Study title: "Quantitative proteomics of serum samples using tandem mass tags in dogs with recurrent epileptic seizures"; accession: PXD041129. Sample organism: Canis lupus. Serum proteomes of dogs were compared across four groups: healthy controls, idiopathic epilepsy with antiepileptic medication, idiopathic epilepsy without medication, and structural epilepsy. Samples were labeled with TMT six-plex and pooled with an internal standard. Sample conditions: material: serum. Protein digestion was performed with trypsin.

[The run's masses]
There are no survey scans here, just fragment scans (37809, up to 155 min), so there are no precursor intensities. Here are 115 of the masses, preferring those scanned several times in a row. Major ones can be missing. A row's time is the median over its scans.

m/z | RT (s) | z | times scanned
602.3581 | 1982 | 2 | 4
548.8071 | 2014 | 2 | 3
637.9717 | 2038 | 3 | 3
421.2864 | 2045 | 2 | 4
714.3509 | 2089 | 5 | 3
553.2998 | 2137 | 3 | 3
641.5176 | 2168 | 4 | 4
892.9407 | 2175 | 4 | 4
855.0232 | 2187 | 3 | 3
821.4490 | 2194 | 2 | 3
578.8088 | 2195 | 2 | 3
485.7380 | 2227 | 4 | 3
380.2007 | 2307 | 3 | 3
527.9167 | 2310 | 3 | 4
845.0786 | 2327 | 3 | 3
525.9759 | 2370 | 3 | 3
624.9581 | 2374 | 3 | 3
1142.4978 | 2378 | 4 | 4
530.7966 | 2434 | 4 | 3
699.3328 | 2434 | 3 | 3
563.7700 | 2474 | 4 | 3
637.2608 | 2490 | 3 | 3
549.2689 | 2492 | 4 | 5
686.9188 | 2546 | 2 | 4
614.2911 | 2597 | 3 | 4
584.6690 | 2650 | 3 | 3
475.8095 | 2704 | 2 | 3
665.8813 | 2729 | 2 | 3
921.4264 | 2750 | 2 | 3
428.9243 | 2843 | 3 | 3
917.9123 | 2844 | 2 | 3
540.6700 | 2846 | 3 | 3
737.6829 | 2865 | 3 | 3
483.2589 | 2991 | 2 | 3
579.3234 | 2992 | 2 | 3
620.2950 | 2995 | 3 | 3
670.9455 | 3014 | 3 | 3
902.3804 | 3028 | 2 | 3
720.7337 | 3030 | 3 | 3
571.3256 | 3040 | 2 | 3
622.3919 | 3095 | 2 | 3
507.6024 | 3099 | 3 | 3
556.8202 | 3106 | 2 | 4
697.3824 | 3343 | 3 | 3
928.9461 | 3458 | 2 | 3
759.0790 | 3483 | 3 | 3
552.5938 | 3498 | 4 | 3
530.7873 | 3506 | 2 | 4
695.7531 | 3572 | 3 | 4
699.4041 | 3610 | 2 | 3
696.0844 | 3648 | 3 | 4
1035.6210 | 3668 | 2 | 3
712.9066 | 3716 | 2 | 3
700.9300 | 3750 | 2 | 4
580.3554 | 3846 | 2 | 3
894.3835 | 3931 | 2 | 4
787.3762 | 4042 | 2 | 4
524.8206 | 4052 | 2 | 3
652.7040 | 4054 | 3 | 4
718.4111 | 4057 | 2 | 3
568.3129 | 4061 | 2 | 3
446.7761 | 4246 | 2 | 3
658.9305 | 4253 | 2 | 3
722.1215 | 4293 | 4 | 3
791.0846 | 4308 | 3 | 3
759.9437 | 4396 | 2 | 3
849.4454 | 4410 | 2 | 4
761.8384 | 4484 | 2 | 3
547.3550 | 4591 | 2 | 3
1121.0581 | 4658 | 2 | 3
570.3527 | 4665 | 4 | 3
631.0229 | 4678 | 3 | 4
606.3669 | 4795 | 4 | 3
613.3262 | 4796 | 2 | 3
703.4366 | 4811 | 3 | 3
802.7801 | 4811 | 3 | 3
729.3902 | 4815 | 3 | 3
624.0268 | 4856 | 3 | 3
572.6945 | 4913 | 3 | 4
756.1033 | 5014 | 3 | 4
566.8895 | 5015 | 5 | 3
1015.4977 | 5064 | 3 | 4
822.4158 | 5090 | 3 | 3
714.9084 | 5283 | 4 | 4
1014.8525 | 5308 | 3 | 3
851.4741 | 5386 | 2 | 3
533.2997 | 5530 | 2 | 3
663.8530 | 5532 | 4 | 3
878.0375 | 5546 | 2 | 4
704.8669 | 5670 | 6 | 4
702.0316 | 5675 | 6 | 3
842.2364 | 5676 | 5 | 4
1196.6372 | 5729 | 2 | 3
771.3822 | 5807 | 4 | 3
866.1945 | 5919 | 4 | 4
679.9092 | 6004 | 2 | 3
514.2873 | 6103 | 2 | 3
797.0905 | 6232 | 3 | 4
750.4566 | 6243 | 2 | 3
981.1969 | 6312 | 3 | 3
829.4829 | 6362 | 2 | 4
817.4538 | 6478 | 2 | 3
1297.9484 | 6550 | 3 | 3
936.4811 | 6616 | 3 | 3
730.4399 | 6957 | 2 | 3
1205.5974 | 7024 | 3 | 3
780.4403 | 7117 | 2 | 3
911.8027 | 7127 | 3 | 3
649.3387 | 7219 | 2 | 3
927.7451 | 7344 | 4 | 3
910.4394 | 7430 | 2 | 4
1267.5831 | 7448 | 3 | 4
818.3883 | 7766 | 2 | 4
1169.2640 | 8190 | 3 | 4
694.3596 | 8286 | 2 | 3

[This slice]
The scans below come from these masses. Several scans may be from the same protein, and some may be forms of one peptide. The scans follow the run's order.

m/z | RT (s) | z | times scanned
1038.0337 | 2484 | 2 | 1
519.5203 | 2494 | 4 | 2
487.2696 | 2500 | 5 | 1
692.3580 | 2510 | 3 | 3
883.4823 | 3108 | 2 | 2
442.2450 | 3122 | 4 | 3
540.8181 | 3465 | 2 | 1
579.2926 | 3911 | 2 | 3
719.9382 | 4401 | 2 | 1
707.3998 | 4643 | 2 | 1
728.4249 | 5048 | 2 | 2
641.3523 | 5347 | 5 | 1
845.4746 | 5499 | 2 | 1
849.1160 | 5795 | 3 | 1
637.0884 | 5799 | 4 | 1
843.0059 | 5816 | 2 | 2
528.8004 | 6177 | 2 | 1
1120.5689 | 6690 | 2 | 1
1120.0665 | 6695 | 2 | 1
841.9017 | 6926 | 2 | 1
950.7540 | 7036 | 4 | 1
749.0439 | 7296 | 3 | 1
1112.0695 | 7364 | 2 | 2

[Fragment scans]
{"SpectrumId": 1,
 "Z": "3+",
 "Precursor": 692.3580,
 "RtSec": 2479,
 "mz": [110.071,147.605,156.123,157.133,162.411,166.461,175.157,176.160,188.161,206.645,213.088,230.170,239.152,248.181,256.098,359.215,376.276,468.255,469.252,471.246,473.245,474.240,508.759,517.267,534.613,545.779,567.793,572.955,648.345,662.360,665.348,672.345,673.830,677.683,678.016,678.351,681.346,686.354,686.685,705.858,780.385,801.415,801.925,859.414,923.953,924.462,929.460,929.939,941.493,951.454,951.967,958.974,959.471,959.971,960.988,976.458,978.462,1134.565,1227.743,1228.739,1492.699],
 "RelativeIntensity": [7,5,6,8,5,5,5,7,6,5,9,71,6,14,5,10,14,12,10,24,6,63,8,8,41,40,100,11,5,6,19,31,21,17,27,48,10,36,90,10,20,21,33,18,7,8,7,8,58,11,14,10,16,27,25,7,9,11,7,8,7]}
Candidate: [TMT6plex]-EDVRPDTPRDEC[Carbamidomethyl]K[TMT6plex]
Posterior probability: 99%
Source protein: Serotransferrin (INHCA, A0A8C0TKF4)
Ions assigned: 213.09 (internal PD), 230.17 (cleaved tag), 359.22 (b1), 376.28 (y1), 468.26 (internal DVRP), 471.25 (b6++), 474.24 (b2), 508.76 (y6-NH3++), 517.27 (y6++), 534.61 (y11+++), 567.79 (y7++), 572.96 (y12+++), 648.35 (b9++), 665.35 (y3), 673.83 (y9++), 686.35 (prec-H2O+++), 686.69 (prec-NH3+++), 705.86 (b10++), 780.39 (y4), 801.42 (y11++), 924.46 (b6-NH3), 941.49 (b6), 1134.57 (y7)

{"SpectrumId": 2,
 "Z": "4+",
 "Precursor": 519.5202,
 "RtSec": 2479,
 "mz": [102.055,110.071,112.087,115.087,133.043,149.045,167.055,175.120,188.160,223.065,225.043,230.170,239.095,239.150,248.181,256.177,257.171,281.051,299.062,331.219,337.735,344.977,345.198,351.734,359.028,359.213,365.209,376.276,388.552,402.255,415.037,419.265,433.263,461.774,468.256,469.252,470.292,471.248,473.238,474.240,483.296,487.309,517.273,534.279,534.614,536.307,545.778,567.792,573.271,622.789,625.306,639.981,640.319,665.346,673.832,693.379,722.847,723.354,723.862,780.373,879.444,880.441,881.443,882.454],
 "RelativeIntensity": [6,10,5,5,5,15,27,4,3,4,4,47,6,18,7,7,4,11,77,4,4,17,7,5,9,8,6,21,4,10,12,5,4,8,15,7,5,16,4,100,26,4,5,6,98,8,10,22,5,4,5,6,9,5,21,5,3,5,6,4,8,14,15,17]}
The same neutral mass as scan 1, in a different charge state and at about the same time. Shared peaks include scan 1's b6++, y1, y3, y4, y6++, y7++, y9++ and y11+++.
Candidate: [TMT6plex]-EDVRPDTPRDEC[Carbamidomethyl]K[TMT6plex]
Posterior probability: 99%
Source protein: Serotransferrin (INHCA, A0A8C0TKF4)
Ions assigned: 102.06 (imm E), 112.09 (imm R-NH3), 133.04 (imm C(cam)), 230.17 (cleaved tag), 331.22 (a1), 359.21 (b1), 365.21 (b4++), 376.28 (y1), 468.26 (internal DVRP), 471.25 (b6++), 474.24 (b2), 517.27 (y6++), 534.61 (y11+++), 536.31 (y2), 567.79 (y7++), 625.31 (y8++), 665.35 (y3), 673.83 (y9++), 780.37 (y4)

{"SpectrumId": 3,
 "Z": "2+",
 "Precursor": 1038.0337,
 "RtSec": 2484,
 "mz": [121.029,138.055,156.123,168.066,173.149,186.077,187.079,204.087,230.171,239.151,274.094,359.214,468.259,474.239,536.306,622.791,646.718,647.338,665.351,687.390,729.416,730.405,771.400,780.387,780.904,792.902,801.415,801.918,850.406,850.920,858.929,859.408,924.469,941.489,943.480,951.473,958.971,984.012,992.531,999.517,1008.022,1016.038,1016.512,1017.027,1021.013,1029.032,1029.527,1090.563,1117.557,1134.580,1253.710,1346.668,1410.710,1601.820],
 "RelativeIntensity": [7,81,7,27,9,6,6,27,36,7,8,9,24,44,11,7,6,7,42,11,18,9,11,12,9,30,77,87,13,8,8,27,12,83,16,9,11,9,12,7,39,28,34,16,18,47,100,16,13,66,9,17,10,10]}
Same neutral mass as scan 1, at another charge and at about the same time. The peaks in common include scan 1's b1, b2, b6, y3, y4, y7 and y11++.
Candidate: [TMT6plex]-EDVRPDTPRDEC[Carbamidomethyl]K[TMT6plex]
Posterior probability: 99%
Source protein: Serotransferrin (INHCA, A0A8C0TKF4)
Ions assigned: 230.17 (cleaved tag), 359.21 (b1), 468.26 (internal DVRP), 474.24 (b2), 536.31 (y2), 647.34 (y3-H2O), 665.35 (y3), 729.42 (b4), 780.39 (y4), 792.90 (y11-NH3++), 801.42 (y11++), 801.92 (y11++ iso1), 850.41 (b12++), 858.93 (y12++), 924.47 (b6-NH3), 941.49 (b6), 1016.51 (y6-NH3), 1029.03 (prec-H2O++), 1029.53 (prec-NH3++), 1117.56 (y7-NH3), 1134.58 (y7), 1346.67 (y9), 1410.71 (b10), 1601.82 (y11)

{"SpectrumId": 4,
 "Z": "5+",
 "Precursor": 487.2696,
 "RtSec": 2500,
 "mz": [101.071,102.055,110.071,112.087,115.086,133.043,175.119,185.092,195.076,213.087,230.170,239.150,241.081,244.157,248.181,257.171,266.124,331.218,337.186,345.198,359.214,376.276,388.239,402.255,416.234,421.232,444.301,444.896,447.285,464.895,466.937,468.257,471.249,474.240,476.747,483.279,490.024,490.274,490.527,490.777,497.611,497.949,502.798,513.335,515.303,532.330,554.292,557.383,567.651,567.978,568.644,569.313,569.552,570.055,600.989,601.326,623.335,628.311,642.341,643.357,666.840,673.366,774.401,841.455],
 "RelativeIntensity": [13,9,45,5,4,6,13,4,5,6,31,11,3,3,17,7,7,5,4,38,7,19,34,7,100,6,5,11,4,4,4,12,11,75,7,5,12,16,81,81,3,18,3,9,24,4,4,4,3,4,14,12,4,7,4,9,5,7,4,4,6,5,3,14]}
Compared with scan 1, this peptide measures about 357.26 Da heavier. Recurring here: scan 1's b1, b2, b6++ and y1.
Candidate: [TMT6plex]-EDVRPDTPRDEC[Carbamidomethyl]K[TMT6plex]K[TMT6plex]
Posterior probability: 65%
Source protein: Serotransferrin (INHCA, A0A8C0TKF4), if the peptide is right
Ions assigned: 102.06 (imm E), 112.09 (imm R-NH3), 133.04 (imm C(cam)), 230.17 (cleaved tag), 331.22 (a1), 359.21 (b1), 376.28 (y1), 447.29 (y3++), 471.25 (b6++), 474.24 (b2), 497.95 (y8+++), 502.80 (y4-H2O++), 568.64 (y10+++), 569.31 (y5++)

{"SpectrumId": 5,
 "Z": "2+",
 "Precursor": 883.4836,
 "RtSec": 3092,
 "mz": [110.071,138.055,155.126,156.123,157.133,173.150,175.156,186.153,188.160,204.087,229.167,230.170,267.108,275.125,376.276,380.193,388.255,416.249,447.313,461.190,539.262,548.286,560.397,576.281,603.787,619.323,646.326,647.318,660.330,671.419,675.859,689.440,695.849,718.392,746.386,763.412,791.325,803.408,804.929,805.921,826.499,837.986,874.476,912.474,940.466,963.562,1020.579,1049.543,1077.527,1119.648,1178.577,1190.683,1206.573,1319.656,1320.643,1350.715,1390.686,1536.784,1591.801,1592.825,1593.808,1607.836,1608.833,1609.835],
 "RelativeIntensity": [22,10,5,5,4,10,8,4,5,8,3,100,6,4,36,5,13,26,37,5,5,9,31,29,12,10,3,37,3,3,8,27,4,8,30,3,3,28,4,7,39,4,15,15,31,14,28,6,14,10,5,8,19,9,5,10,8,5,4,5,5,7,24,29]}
Candidate: [TMT6plex]-WC[Carbamidomethyl]AVGHHEIAK[TMT6plex]
Posterior probability: 99%
Source protein: Serotransferrin (INHCA, A0A8C0TKF4)
Ions assigned: 110.07 (imm H), 230.17 (cleaved tag), 267.11 (internal HE), 275.13 (internal HH), 376.28 (y1), 380.19 (internal HEI), 388.26 (a1), 416.25 (b1), 447.31 (y2), 461.19 (internal GHHE), 539.26 (b7++), 548.29 (a2), 560.40 (y3), 576.28 (b2), 603.79 (b8++), 619.32 (a3), 647.32 (b3), 660.33 (b9++), 675.86 (y10++), 689.44 (y4), 695.85 (b10++), 718.39 (a4), 746.39 (b4), 803.41 (b5), 826.50 (y5), 874.48 (prec-H2O++), 912.47 (a6), 940.47 (b6), 963.56 (y6), 1020.58 (y7), 1077.53 (b7), 1119.65 (y8), 1178.58 (a8), 1190.68 (y9), 1206.57 (b8), 1319.66 (b9), 1350.72 (y10), 1390.69 (b10)

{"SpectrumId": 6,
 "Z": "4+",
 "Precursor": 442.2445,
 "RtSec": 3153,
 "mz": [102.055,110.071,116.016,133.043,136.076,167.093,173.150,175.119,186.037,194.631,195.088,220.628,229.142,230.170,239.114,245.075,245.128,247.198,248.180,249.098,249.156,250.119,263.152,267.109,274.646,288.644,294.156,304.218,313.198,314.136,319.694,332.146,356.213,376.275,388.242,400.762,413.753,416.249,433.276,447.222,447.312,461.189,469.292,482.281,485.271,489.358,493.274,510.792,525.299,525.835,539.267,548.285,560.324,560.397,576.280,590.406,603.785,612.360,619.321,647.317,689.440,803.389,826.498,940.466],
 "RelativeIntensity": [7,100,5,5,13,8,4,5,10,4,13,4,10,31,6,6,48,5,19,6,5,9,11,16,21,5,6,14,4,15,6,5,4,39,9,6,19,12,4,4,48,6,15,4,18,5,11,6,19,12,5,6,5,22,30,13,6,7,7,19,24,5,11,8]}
The same neutral mass as scan 5, at another charge. Recurring here: that scan's b6, b7++, b8++, y1, y2, y3, y4 and y5.
Candidate: [TMT6plex]-WC[Carbamidomethyl]AVGHHEIAK[TMT6plex]
Posterior probability: 99%
Source protein: Serotransferrin (INHCA, A0A8C0TKF4)
Ions assigned: 102.06 (imm E), 110.07 (imm H), 133.04 (imm C(cam)), 167.09 (internal GH-CO), 195.09 (internal GH), 230.17 (cleaved tag), 239.11 (internal HE-CO), 249.10 (internal HE-H2O), 267.11 (internal HE), 294.16 (internal VGH), 332.15 (internal GHH), 376.28 (y1), 413.75 (y5++), 416.25 (b1), 447.31 (y2), 461.19 (internal GHHE), 482.28 (y6++), 510.79 (y7++), 539.27 (b7++), 548.29 (a2), 560.32 (y8++), 560.40 (y3), 576.28 (b2), 603.79 (b8++), 619.32 (a3), 647.32 (b3), 689.44 (y4), 826.50 (y5), 940.47 (b6)

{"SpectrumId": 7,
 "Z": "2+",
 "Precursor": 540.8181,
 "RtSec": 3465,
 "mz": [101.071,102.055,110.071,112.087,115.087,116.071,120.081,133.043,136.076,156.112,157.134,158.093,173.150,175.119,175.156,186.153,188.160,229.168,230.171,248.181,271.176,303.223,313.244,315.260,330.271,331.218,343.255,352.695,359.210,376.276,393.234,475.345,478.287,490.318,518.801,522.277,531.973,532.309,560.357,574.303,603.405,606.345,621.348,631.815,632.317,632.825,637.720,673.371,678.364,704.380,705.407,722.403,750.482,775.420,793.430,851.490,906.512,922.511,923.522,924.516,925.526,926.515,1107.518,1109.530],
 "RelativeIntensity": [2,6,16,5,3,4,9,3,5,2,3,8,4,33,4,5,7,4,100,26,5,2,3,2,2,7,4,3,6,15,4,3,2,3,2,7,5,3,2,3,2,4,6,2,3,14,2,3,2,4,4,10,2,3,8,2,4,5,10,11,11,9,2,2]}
Candidate: [TMT6plex]-EYVTALR
Posterior probability: 99%
Source protein: Serotransferrin (INHCA, A0A8C0TKF4)
Ions assigned: 102.06 (imm E), 112.09 (imm R-NH3), 136.08 (imm Y), 158.09 (y1-NH3), 175.12 (y1), 230.17 (cleaved tag), 271.18 (y2-NH3), 331.22 (a1), 359.21 (b1), 522.28 (b2), 532.31 (prec-NH3++), 621.35 (b3), 704.38 (b4-H2O), 705.41 (y6-NH3), 722.40 (b4), 775.42 (b5-H2O), 793.43 (b5), 906.51 (b6)

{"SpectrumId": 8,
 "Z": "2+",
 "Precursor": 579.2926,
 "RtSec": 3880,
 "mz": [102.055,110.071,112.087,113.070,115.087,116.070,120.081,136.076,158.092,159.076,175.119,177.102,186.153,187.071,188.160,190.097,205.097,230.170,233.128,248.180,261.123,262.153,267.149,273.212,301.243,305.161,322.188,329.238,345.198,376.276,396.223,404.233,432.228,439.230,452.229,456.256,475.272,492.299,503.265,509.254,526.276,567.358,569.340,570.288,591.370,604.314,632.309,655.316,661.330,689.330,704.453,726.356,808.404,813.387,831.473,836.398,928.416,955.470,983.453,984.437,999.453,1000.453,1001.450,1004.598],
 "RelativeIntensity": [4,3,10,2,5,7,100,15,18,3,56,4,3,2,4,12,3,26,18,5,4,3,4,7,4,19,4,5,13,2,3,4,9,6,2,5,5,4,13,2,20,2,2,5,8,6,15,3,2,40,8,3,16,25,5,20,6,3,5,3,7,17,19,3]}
Candidate: [TMT6plex]-DSAEGFFR
Posterior probability: 99%
Source protein: Serotransferrin (INHCA, A0A8C0TKF4)
Ions assigned: 102.06 (imm E), 112.09 (imm R-NH3), 120.08 (imm F), 158.09 (y1-NH3), 159.08 (internal SA), 175.12 (y1), 177.10 (internal GF-CO), 187.07 (internal EG), 205.10 (internal GF), 230.17 (cleaved tag), 305.16 (y2-NH3), 322.19 (y2), 345.20 (b1), 404.23 (a2), 432.23 (b2), 452.23 (y3-NH3), 475.27 (a3), 503.27 (b3), 509.25 (y4-NH3), 526.28 (y4), 570.29 (prec-H2O++), 604.31 (a4), 632.31 (b4), 655.32 (y5), 661.33 (a5), 689.33 (b5), 726.36 (y6), 808.40 (a6), 813.39 (y7), 836.40 (b6)

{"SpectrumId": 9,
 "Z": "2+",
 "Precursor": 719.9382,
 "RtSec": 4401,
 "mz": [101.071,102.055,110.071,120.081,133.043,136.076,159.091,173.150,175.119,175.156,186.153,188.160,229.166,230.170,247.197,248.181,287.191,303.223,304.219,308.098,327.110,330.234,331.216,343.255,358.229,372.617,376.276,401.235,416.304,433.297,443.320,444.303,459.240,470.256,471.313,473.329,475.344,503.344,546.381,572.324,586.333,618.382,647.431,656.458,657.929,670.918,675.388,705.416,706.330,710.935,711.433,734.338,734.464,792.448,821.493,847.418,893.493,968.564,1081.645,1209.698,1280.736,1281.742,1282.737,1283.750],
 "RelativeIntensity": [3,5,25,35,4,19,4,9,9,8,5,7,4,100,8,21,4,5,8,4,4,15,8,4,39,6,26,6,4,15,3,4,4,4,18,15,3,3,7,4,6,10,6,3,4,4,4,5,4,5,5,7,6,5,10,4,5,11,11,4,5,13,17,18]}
Candidate: [TMT6plex]-QLFSSTLGK[TMT6plex]
Posterior probability: 99%
Source protein: Serotransferrin (INHCA, A0A8C0TKF4)
Ions assigned: 101.07 (imm Q), 120.08 (imm F), 230.17 (cleaved tag), 330.23 (a1), 358.23 (b1), 376.28 (y1), 433.30 (y2), 443.32 (a2), 471.31 (b2), 546.38 (y3), 618.38 (b3), 647.43 (y4), 705.42 (b4), 710.94 (prec-H2O++), 711.43 (prec-H2O++ iso1), 734.46 (y5), 792.45 (b5), 821.49 (y6), 893.49 (b6), 968.56 (y7), 1081.65 (y8)

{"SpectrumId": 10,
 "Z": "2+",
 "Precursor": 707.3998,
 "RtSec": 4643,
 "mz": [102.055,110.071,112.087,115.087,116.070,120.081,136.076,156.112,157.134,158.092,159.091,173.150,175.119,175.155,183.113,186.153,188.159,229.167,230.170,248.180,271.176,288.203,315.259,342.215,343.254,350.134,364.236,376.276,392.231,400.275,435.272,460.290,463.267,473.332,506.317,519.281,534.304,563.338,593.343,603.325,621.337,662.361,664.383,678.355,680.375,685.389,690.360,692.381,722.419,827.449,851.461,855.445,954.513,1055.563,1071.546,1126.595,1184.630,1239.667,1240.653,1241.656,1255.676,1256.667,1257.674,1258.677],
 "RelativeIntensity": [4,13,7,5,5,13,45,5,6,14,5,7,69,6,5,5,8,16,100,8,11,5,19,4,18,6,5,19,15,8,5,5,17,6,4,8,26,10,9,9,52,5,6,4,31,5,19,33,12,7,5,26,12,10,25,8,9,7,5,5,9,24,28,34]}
Against scan 7, the neutral mass is about 333.16 Da heavier. The peaks in common include scan 7's y1. Moved by the same mass: that scan's b1 to 692.38 (b4 here), b2 to 855.45 (b5 here), b3 to 954.51 (b6 here), b4 to 1055.56 (b7 here), b5 to 1126.60 (b8 here).
Candidate: [TMT6plex]-LGYEYVTALR
Posterior probability: 99%
Source protein: Serotransferrin (INHCA, A0A8C0TKF4)
Ions assigned: 102.06 (imm E), 112.09 (imm R-NH3), 136.08 (imm Y), 158.09 (y1-NH3), 175.12 (y1), 230.17 (cleaved tag), 271.18 (y2-NH3), 288.20 (y2), 315.26 (a1), 342.22 (y3-NH3), 343.25 (b1), 350.13 (internal GYE), 400.28 (b2), 460.29 (y4), 563.34 (b3), 664.38 (a4), 692.38 (b4), 722.42 (y6), 827.45 (a5), 851.46 (y7), 855.45 (b5), 954.51 (b6), 1055.56 (b7), 1071.55 (y9), 1126.60 (b8)

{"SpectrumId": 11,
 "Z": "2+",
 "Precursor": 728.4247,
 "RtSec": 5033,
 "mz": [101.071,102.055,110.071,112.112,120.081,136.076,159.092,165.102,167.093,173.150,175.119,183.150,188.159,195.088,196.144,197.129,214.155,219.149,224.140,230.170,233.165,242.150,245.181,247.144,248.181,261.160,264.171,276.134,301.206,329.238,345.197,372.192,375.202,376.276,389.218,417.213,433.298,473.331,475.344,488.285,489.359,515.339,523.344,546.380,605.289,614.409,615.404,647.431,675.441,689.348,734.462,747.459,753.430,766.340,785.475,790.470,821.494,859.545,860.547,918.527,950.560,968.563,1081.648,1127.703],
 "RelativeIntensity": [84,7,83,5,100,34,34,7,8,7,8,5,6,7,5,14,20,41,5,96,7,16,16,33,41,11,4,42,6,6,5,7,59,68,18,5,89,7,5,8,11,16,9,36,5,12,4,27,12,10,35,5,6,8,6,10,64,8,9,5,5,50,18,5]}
Compared with scan 9, the neutral mass is about 16.97 Da heavier. Recurring here: that scan's y1, y2, y3, y4, y5, y6, y7 and y8. Shifted by that mass: that scan's b1 to 375.20 (b3 here), b2 to 488.29 (b4 here).
Candidate: VFQLFSSTLGK[TMT6plex]
Posterior probability: 99%
Source protein: Serotransferrin (INHCA, A0A8C0TKF4)
Ions assigned: 101.07 (imm Q), 120.08 (imm F), 214.16 (internal QL-CO), 219.15 (a2), 230.17 (cleaved tag), 233.17 (internal LF-CO), 242.15 (internal QL), 247.14 (b2), 261.16 (internal LF), 276.13 (internal FQ), 375.20 (b3), 376.28 (y1), 389.22 (internal FQL), 433.30 (y2), 488.29 (b4), 546.38 (y3), 647.43 (y4), 734.46 (y5), 821.49 (y6), 950.56 (y7-H2O), 968.56 (y7), 1081.65 (y8)

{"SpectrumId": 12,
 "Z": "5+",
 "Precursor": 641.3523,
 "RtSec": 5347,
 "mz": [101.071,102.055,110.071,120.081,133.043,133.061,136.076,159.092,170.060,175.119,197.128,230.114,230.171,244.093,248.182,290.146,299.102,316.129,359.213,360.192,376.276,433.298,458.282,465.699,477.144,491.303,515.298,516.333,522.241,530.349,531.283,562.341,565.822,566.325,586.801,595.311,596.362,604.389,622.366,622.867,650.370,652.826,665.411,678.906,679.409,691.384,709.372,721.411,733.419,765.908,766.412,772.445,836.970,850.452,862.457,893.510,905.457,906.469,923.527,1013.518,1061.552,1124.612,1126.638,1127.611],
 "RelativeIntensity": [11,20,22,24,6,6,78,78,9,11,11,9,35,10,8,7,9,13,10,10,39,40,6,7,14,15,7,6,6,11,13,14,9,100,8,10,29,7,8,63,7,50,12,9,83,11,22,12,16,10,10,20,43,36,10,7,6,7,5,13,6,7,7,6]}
Candidate: [TMT6plex]-SVGGK[TMT6plex]EDLIWELLN[Deamidated]QAQEHYGK[TMT6plex]
Posterior probability: 95%
Source protein: Serotransferrin (INHCA, A0A8C0TKF4)
Ions assigned: 101.07 (imm Q), 102.06 (imm E), 110.07 (imm H), 136.08 (imm Y), 159.09 (imm W), 230.17 (cleaved tag), 244.09 (internal N[Deamidated]Q), 316.13 (internal WE), 376.28 (y1), 433.30 (y2), 531.28 (y7++), 566.33 (b7++), 586.80 (y8-NH3++), 595.31 (y8++), 596.36 (y3), 622.87 (b8++), 652.83 (y9++), 679.41 (b9++), 709.37 (y10++), 733.42 (y4), 765.91 (y11++), 766.41 (y11++ iso1), 772.45 (b10++), 836.97 (b11++), 862.46 (y5), 893.51 (b12++), 1061.55 (y7)

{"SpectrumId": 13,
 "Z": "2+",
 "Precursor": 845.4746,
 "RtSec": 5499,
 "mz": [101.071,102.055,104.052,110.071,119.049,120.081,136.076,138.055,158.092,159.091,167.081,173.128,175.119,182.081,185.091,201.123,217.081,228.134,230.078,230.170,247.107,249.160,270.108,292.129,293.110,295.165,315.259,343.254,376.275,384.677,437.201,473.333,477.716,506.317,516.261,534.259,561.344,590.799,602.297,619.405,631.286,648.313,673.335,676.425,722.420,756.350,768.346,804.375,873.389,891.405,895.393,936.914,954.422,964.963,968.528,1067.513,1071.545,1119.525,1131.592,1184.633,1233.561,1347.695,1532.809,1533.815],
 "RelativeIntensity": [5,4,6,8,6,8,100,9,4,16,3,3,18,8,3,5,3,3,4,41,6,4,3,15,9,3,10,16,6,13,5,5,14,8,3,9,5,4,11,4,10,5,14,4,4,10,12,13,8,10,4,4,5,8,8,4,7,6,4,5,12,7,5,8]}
Compared with scan 10, the neutral mass is about 276.15 Da heavier. Shared peaks include scan 10's b1, y1, y6 and y9. Moved by the same mass: scan 10's b2 to 676.43 (b4 here), b4 to 968.53 (b6 here), b5 to 1131.59 (b7 here).
Candidate: [TMT6plex]-LYLGYEYVTALR
Posterior probability: 99%
Source protein: Serotransferrin (INHCA, A0A8C0TKF4)
Ions assigned: 102.06 (imm E), 136.08 (imm Y), 158.09 (y1-NH3), 175.12 (y1), 230.17 (cleaved tag), 315.26 (a1), 343.25 (b1), 506.32 (b2), 619.41 (b3), 676.43 (b4), 722.42 (y6), 968.53 (b6), 1071.55 (y9), 1131.59 (b7), 1184.63 (y10), 1347.70 (y11)

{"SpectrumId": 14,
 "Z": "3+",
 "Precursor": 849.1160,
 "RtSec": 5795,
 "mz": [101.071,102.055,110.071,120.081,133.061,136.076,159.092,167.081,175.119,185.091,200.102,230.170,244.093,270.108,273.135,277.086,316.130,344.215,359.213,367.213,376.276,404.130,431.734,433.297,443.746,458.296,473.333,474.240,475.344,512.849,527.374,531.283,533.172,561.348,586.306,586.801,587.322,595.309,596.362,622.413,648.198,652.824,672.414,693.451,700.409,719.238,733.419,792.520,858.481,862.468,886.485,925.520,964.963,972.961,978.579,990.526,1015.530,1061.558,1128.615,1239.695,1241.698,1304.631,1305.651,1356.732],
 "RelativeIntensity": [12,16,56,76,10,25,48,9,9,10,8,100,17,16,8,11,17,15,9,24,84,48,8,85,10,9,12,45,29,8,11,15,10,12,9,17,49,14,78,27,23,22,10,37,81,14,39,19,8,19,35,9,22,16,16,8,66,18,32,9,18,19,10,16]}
Against scan 12, the neutral mass is about 657.40 Da lighter. Recurring here: scan 12's y2, y3, y4, y5, y7, y7++, y8++ and y9++.
Candidate: [TMT6plex]-EDLIWELLN[Deamidated]QAQEHYGK[TMT6plex]
Posterior probability: 98%
Source protein: Serotransferrin (INHCA, A0A8C0TKF4)
Ions assigned: 101.07 (imm Q), 102.06 (imm E), 110.07 (imm H), 136.08 (imm Y), 159.09 (imm W), 200.10 (internal QA), 230.17 (cleaved tag), 244.09 (internal N[Deamidated]Q), 316.13 (internal WE), 359.21 (b1), 367.21 (y4++), 376.28 (y1), 431.73 (y5++), 433.30 (y2), 474.24 (b2), 531.28 (y7++), 586.31 (y8-H2O++), 586.80 (y8-NH3++), 587.32 (b3), 595.31 (y8++), 596.36 (y3), 652.82 (y9++), 672.41 (a4), 700.41 (b4), 733.42 (y4), 862.47 (y5), 886.49 (b5), 990.53 (y6), 1015.53 (b6), 1061.56 (y7), 1128.62 (b7), 1241.70 (b8), 1304.63 (y9), 1356.73 (b9)

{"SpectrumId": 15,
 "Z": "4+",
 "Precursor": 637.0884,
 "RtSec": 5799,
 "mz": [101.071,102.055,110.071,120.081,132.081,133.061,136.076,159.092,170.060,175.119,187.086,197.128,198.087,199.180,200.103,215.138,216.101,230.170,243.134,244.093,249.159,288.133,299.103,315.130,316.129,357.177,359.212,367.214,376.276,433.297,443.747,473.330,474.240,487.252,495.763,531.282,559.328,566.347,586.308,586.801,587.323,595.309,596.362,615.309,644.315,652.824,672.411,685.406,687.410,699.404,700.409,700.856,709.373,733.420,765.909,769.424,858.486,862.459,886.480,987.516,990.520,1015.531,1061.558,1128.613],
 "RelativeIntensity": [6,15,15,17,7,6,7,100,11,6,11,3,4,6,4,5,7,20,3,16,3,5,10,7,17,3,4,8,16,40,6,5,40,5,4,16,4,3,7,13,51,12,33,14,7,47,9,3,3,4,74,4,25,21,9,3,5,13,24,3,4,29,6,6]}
Same neutral mass as scan 14, at another charge and at about the same time. Recurring here: scan 14's y4, y4++, y5, y6, y7, y7++, y8++ and y9++.
Candidate: [TMT6plex]-EDLIWELLN[Deamidated]QAQEHYGK[TMT6plex]
Posterior probability: 98%
Source protein: Serotransferrin (INHCA, A0A8C0TKF4)
Ions assigned: 101.07 (imm Q), 102.06 (imm E), 110.07 (imm H), 136.08 (imm Y), 159.09 (imm W), 200.10 (internal QA), 215.14 (internal EL-CO), 230.17 (cleaved tag), 243.13 (internal EL), 244.09 (internal N[Deamidated]Q), 288.13 (internal WE-CO), 315.13 (internal N[Deamidated]QA), 316.13 (internal WE), 357.18 (internal LN[Deamidated]Q), 359.21 (b1), 367.21 (y4++), 376.28 (y1), 433.30 (y2), 474.24 (b2), 487.25 (y6-NH3++), 495.76 (y6++), 531.28 (y7++), 559.33 (a3), 586.31 (y8-H2O++), 586.80 (y8-NH3++), 587.32 (b3), 595.31 (y8++), 596.36 (y3), 644.32 (y9-NH3++), 652.82 (y9++), 672.41 (a4), 700.41 (b4), 700.86 (y10-NH3++), 709.37 (y10++), 733.42 (y4), 765.91 (y11++), 862.46 (y5), 886.48 (b5), 990.52 (y6), 1015.53 (b6), 1061.56 (y7), 1128.61 (b7)

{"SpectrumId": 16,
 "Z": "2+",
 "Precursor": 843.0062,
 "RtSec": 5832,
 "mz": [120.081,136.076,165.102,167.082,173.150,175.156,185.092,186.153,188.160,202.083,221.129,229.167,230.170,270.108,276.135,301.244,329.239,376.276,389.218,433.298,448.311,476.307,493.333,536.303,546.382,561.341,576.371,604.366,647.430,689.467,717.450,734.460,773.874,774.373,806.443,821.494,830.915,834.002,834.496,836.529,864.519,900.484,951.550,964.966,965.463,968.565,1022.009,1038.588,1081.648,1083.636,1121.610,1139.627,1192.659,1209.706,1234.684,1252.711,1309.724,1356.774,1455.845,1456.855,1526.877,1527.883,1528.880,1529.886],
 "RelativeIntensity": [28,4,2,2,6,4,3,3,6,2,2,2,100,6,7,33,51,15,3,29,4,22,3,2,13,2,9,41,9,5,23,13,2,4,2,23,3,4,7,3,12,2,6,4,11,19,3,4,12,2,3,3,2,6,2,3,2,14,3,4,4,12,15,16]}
Compared with scan 11, this peptide measures about 229.16 Da heavier. The peaks in common include scan 11's y1, y2, y3, y4, y5, y6, y7 and y8. Moved by the same mass: that scan's b2 to 476.31, b3 to 604.37, b4 to 717.45.
Candidate: [TMT6plex]-VFQLFSSTLGK[TMT6plex]
Posterior probability: 99%
Source protein: Serotransferrin (INHCA, A0A8C0TKF4)
Ions assigned: 120.08 (imm F), 230.17 (cleaved tag), 276.14 (internal FQ), 301.24 (a1), 329.24 (b1), 376.28 (y1), 389.22 (internal FQL), 433.30 (y2), 448.31 (a2), 476.31 (b2), 546.38 (y3), 576.37 (a3), 604.37 (b3), 647.43 (y4), 717.45 (b4), 734.46 (y5), 821.49 (y6), 834.00 (prec-H2O++), 834.50 (prec-NH3++), 836.53 (a5), 864.52 (b5), 951.55 (b6), 968.57 (y7), 1038.59 (b7), 1081.65 (y8), 1121.61 (b8-H2O), 1139.63 (b8), 1209.71 (y9), 1252.71 (b9), 1356.77 (y10)

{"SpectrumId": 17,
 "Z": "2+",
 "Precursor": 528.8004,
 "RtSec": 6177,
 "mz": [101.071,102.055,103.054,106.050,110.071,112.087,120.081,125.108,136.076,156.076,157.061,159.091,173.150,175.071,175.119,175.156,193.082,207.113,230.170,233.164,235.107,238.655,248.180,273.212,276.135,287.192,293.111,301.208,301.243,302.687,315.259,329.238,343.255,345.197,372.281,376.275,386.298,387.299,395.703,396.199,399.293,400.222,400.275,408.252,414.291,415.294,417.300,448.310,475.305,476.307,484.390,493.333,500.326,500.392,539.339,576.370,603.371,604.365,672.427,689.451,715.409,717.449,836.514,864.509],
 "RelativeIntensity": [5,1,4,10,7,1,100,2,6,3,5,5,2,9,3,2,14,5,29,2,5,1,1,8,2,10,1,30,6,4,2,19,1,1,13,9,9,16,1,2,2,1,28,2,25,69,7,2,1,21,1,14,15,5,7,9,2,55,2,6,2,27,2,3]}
Compared with scan 16, the neutral mass is about 628.41 Da lighter. Shared peaks include that scan's b1, b2, b3, b4 and b5. Shifted by that mass: that scan's y5 to 106.05 (y1 here), y6 to 193.08 (y2 here).
Candidate: [TMT6plex]-VFQLFSS
Posterior probability: 98%
Source protein: Serotransferrin (INHCA, A0A8C0TKF4)
Ions assigned: 101.07 (imm Q), 106.05 (y1), 120.08 (imm F), 175.07 (y2-H2O), 193.08 (y2), 207.11 (internal FS-CO), 230.17 (cleaved tag), 235.11 (internal FS), 276.14 (internal FQ), 301.24 (a1), 329.24 (b1), 448.31 (a2), 476.31 (b2), 576.37 (a3), 604.37 (b3), 689.45 (a4), 717.45 (b4), 864.51 (b5)

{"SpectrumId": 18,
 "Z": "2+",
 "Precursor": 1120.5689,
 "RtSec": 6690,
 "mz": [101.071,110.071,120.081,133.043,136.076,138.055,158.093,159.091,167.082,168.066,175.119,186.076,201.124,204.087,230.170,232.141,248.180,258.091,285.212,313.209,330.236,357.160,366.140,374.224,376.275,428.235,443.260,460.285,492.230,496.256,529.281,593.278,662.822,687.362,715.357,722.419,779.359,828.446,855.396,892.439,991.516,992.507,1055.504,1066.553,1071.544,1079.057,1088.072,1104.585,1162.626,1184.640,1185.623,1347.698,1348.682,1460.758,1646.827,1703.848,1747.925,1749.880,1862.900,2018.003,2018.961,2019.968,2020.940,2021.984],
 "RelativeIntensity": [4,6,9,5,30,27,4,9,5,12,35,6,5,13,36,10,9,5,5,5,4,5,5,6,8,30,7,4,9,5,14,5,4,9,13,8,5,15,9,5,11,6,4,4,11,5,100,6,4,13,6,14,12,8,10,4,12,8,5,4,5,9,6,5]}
Candidate: [TMT6plex]-M[Oxidation]DTWLYLGYEYVTALR picked at isotope +1
Posterior probability: 99%
Source protein: Serotransferrin (INHCA, A0A8C0TKF4)
Ions assigned: 136.08 (imm Y), 158.09 (y1-NH3), 159.09 (imm W), 175.12 (y1), 230.17 (cleaved tag), 428.24 (b2-CH4SO), 443.26 (y4-NH3), 460.29 (y4), 492.23 (b2), 529.28 (b3-CH4SO), 593.28 (b3), 715.36 (b4-CH4SO), 722.42 (y6), 779.36 (b4), 828.45 (b5-CH4SO), 892.44 (b5), 1055.50 (b6), 1071.54 (y9), 1088.07 (prec-CH4SO++), 1104.59 (b7-CH4SO), 1184.64 (y10), 1347.70 (y11), 1460.76 (y12), 1646.83 (y13), 1747.93 (y14), 1862.90 (y15)

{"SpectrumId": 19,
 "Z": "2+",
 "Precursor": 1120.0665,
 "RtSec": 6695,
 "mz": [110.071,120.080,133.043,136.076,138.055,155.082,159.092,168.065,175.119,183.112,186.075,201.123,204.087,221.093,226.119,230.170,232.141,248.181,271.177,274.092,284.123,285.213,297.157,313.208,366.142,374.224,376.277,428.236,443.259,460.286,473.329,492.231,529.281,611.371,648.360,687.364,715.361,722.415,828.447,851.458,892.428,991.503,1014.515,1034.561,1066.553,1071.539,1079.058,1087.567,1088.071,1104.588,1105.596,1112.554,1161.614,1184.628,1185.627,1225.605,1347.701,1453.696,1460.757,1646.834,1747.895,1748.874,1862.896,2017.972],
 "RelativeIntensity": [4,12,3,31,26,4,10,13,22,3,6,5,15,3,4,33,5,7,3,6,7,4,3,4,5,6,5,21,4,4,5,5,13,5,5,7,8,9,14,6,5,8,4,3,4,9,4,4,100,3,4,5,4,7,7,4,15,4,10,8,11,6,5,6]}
Relative to scan 13, the neutral mass is about 549.18 Da heavier. Shared peaks include scan 13's y1, y6, y9, y10 and y11. Shifted by that mass: scan 13's b1 to 892.43 (b5 here), b4 to 1225.61 (b8 here).
Candidate: [TMT6plex]-M[Oxidation]DTWLYLGYEYVTALR
Posterior probability: 99%
Source protein: Serotransferrin (INHCA, A0A8C0TKF4)
Ions assigned: 136.08 (imm Y), 159.09 (imm W), 175.12 (y1), 230.17 (cleaved tag), 271.18 (y2-NH3), 443.26 (y4-NH3), 460.29 (y4), 492.23 (b2), 529.28 (b3-CH4SO), 715.36 (b4-CH4SO), 722.42 (y6), 851.46 (y7), 892.43 (b5), 991.50 (b6-CH4SO), 1014.52 (y8), 1071.54 (y9), 1104.59 (b7-CH4SO), 1105.60 (b7-CH4SO iso1), 1161.61 (b8-CH4SO), 1184.63 (y10), 1185.63 (y10 iso1), 1225.61 (b8), 1347.70 (y11), 1460.76 (y12), 1646.83 (y13), 1747.90 (y14), 1862.90 (y15)

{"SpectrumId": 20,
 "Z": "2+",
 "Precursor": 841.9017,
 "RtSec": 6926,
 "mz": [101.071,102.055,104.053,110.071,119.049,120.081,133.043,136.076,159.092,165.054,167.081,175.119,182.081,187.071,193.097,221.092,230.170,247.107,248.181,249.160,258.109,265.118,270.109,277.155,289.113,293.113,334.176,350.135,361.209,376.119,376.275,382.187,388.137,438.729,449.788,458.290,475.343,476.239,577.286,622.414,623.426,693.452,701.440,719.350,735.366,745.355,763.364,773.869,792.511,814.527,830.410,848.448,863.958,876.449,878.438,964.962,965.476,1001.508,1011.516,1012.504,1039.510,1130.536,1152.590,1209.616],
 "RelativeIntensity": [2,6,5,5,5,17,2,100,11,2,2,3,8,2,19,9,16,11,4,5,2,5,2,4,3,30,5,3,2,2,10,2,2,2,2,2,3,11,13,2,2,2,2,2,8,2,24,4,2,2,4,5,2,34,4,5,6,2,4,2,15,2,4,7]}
Candidate: [TMT6plex]-MDTWLYLGYEY
Posterior probability: 99%
Source protein: Serotransferrin (INHCA, A0A8C0TKF4)
Ions assigned: 102.06 (imm E), 104.05 (imm M), 136.08 (imm Y), 159.09 (imm W), 182.08 (y1), 193.10 (internal GY-CO), 221.09 (internal GY), 230.17 (cleaved tag), 249.16 (internal LY-CO), 277.16 (internal LY), 293.11 (y2-H2O), 334.18 (internal YLG), 350.14 (internal GYE), 361.21 (b1), 476.24 (b2), 577.29 (b3), 735.37 (a4), 745.36 (b4-H2O), 763.36 (b4), 848.45 (a5), 876.45 (b5), 1011.52 (a6), 1039.51 (b6), 1152.59 (b7), 1209.62 (b8)

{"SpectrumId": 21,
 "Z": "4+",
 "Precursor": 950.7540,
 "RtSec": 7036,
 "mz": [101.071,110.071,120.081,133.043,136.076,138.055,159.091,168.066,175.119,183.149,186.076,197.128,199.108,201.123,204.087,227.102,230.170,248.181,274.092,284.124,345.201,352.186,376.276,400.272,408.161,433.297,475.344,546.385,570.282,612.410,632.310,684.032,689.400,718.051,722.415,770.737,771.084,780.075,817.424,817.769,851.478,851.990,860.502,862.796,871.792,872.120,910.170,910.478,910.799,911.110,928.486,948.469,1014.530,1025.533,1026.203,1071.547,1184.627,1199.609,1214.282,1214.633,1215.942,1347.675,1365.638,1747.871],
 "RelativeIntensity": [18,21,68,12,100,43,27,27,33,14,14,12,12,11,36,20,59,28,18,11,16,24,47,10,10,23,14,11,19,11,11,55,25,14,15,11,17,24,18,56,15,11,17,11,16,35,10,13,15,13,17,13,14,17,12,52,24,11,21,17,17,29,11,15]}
Candidate: [TMT6plex]-DSAEGFFRIPPK[TMT6plex]MDTWLYLGYEYVTALR picked at isotope +3
Posterior probability: 90%
Source protein: Serotransferrin (INHCA, A0A8C0TKF4)
Ions assigned: 120.08 (imm F), 136.08 (imm Y), 159.09 (imm W), 175.12 (y1), 230.17 (cleaved tag), 345.20 (b1), 570.28 (b8++), 632.31 (b4), 684.03 (b14+++), 722.42 (y6), 817.42 (b17+++), 851.48 (y7), 871.79 (b18+++), 872.12 (b18+++ iso1), 928.49 (b20+++), 1014.53 (y8), 1025.53 (b14++), 1071.55 (y9), 1184.63 (y10), 1347.68 (y11), 1747.87 (y14)

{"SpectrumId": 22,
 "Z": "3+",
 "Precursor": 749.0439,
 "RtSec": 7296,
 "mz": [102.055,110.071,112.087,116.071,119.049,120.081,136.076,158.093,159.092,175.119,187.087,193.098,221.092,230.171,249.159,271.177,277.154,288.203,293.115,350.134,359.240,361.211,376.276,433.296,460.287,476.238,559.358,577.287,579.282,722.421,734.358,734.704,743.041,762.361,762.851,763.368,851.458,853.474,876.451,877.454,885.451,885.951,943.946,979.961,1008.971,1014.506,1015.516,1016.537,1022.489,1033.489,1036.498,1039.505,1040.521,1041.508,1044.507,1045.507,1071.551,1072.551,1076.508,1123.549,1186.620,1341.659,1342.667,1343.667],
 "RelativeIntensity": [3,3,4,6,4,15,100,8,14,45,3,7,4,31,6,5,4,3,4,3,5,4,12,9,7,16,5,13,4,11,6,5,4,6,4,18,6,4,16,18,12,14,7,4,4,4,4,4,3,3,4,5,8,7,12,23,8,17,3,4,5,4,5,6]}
Candidate: no confident match

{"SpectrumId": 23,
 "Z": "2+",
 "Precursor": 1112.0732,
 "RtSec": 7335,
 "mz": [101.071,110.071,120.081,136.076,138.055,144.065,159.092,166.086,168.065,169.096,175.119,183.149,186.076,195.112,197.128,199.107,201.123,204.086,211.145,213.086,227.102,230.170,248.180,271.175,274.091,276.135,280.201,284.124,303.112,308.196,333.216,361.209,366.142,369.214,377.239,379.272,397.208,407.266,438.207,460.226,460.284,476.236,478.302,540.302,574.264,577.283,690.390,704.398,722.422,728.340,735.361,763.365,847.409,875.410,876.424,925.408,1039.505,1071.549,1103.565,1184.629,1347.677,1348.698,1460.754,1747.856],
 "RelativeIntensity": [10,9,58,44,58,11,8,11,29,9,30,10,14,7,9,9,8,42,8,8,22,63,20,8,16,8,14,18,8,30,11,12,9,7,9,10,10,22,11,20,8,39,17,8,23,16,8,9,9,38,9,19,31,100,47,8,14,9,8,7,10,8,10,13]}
Relative to scan 19, this peptide measures about 15.99 Da lighter. Recurring here: scan 19's y1, y4, y6, y9, y10, y11 and y12. Moved by the same mass: that scan's b2 to 476.24.
Candidate: [TMT6plex]-MDTWLYLGYEYVTALR
Posterior probability: 99%
Source protein: Serotransferrin (INHCA, A0A8C0TKF4)
Ions assigned: 136.08 (imm Y), 159.09 (imm W), 175.12 (y1), 230.17 (cleaved tag), 271.18 (y2-NH3), 333.22 (a1), 361.21 (b1), 460.28 (y4), 476.24 (b2), 577.28 (b3), 704.40 (y6-H2O), 722.42 (y6), 763.37 (b4), 1039.51 (b6), 1071.55 (y9), 1103.57 (prec-NH3++), 1184.63 (y10), 1347.68 (y11), 1460.75 (y12)

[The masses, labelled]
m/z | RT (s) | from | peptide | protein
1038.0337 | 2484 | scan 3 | [TMT6plex]-EDVRPDTPRDEC[Carbamidomethyl]K[TMT6plex] | INHCA
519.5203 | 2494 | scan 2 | [TMT6plex]-EDVRPDTPRDEC[Carbamidomethyl]K[TMT6plex] | INHCA
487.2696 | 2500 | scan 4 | [TMT6plex]-EDVRPDTPRDEC[Carbamidomethyl]K[TMT6plex]K[TMT6plex] (uncertain) | INHCA, if the peptide is right
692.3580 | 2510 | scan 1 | [TMT6plex]-EDVRPDTPRDEC[Carbamidomethyl]K[TMT6plex] | INHCA
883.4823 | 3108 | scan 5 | [TMT6plex]-WC[Carbamidomethyl]AVGHHEIAK[TMT6plex] | INHCA
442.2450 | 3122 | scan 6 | [TMT6plex]-WC[Carbamidomethyl]AVGHHEIAK[TMT6plex] | INHCA
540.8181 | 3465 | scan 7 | [TMT6plex]-EYVTALR | INHCA
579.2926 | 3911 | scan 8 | [TMT6plex]-DSAEGFFR | INHCA
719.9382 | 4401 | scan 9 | [TMT6plex]-QLFSSTLGK[TMT6plex] | INHCA
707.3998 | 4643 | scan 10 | [TMT6plex]-LGYEYVTALR | INHCA
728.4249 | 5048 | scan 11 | VFQLFSSTLGK[TMT6plex] | INHCA
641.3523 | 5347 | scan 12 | [TMT6plex]-SVGGK[TMT6plex]EDLIWELLN[Deamidated]QAQEHYGK[TMT6plex] | INHCA
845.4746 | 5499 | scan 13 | [TMT6plex]-LYLGYEYVTALR | INHCA
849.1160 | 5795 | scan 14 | [TMT6plex]-EDLIWELLN[Deamidated]QAQEHYGK[TMT6plex] | INHCA
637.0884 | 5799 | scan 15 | [TMT6plex]-EDLIWELLN[Deamidated]QAQEHYGK[TMT6plex] | INHCA
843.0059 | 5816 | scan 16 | [TMT6plex]-VFQLFSSTLGK[TMT6plex] | INHCA
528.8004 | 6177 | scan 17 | [TMT6plex]-VFQLFSS | INHCA
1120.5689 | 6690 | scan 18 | [TMT6plex]-M[Oxidation]DTWLYLGYEYVTALR picked at isotope +1 | INHCA
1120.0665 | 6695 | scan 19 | [TMT6plex]-M[Oxidation]DTWLYLGYEYVTALR | INHCA
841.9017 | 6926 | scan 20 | [TMT6plex]-MDTWLYLGYEY | INHCA
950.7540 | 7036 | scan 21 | [TMT6plex]-DSAEGFFRIPPK[TMT6plex]MDTWLYLGYEYVTALR picked at isotope +3 | INHCA
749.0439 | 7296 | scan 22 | unassigned | -
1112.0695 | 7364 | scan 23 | [TMT6plex]-MDTWLYLGYEYVTALR | INHCA

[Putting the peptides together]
- Scans 1, 2, 3, 5, 6, 7, 8, 9, 10, 11, 12, 13, 14, 15, 16, 17, 18, 19, 20, 21 and 23: 14 peptides of Serotransferrin (INHCA, A0A8C0TKF4). These scans cover residues 328-349, 354-364, 370-397, 401-413 and 417-427 of its 756 residues. Scan 4 may belong here too.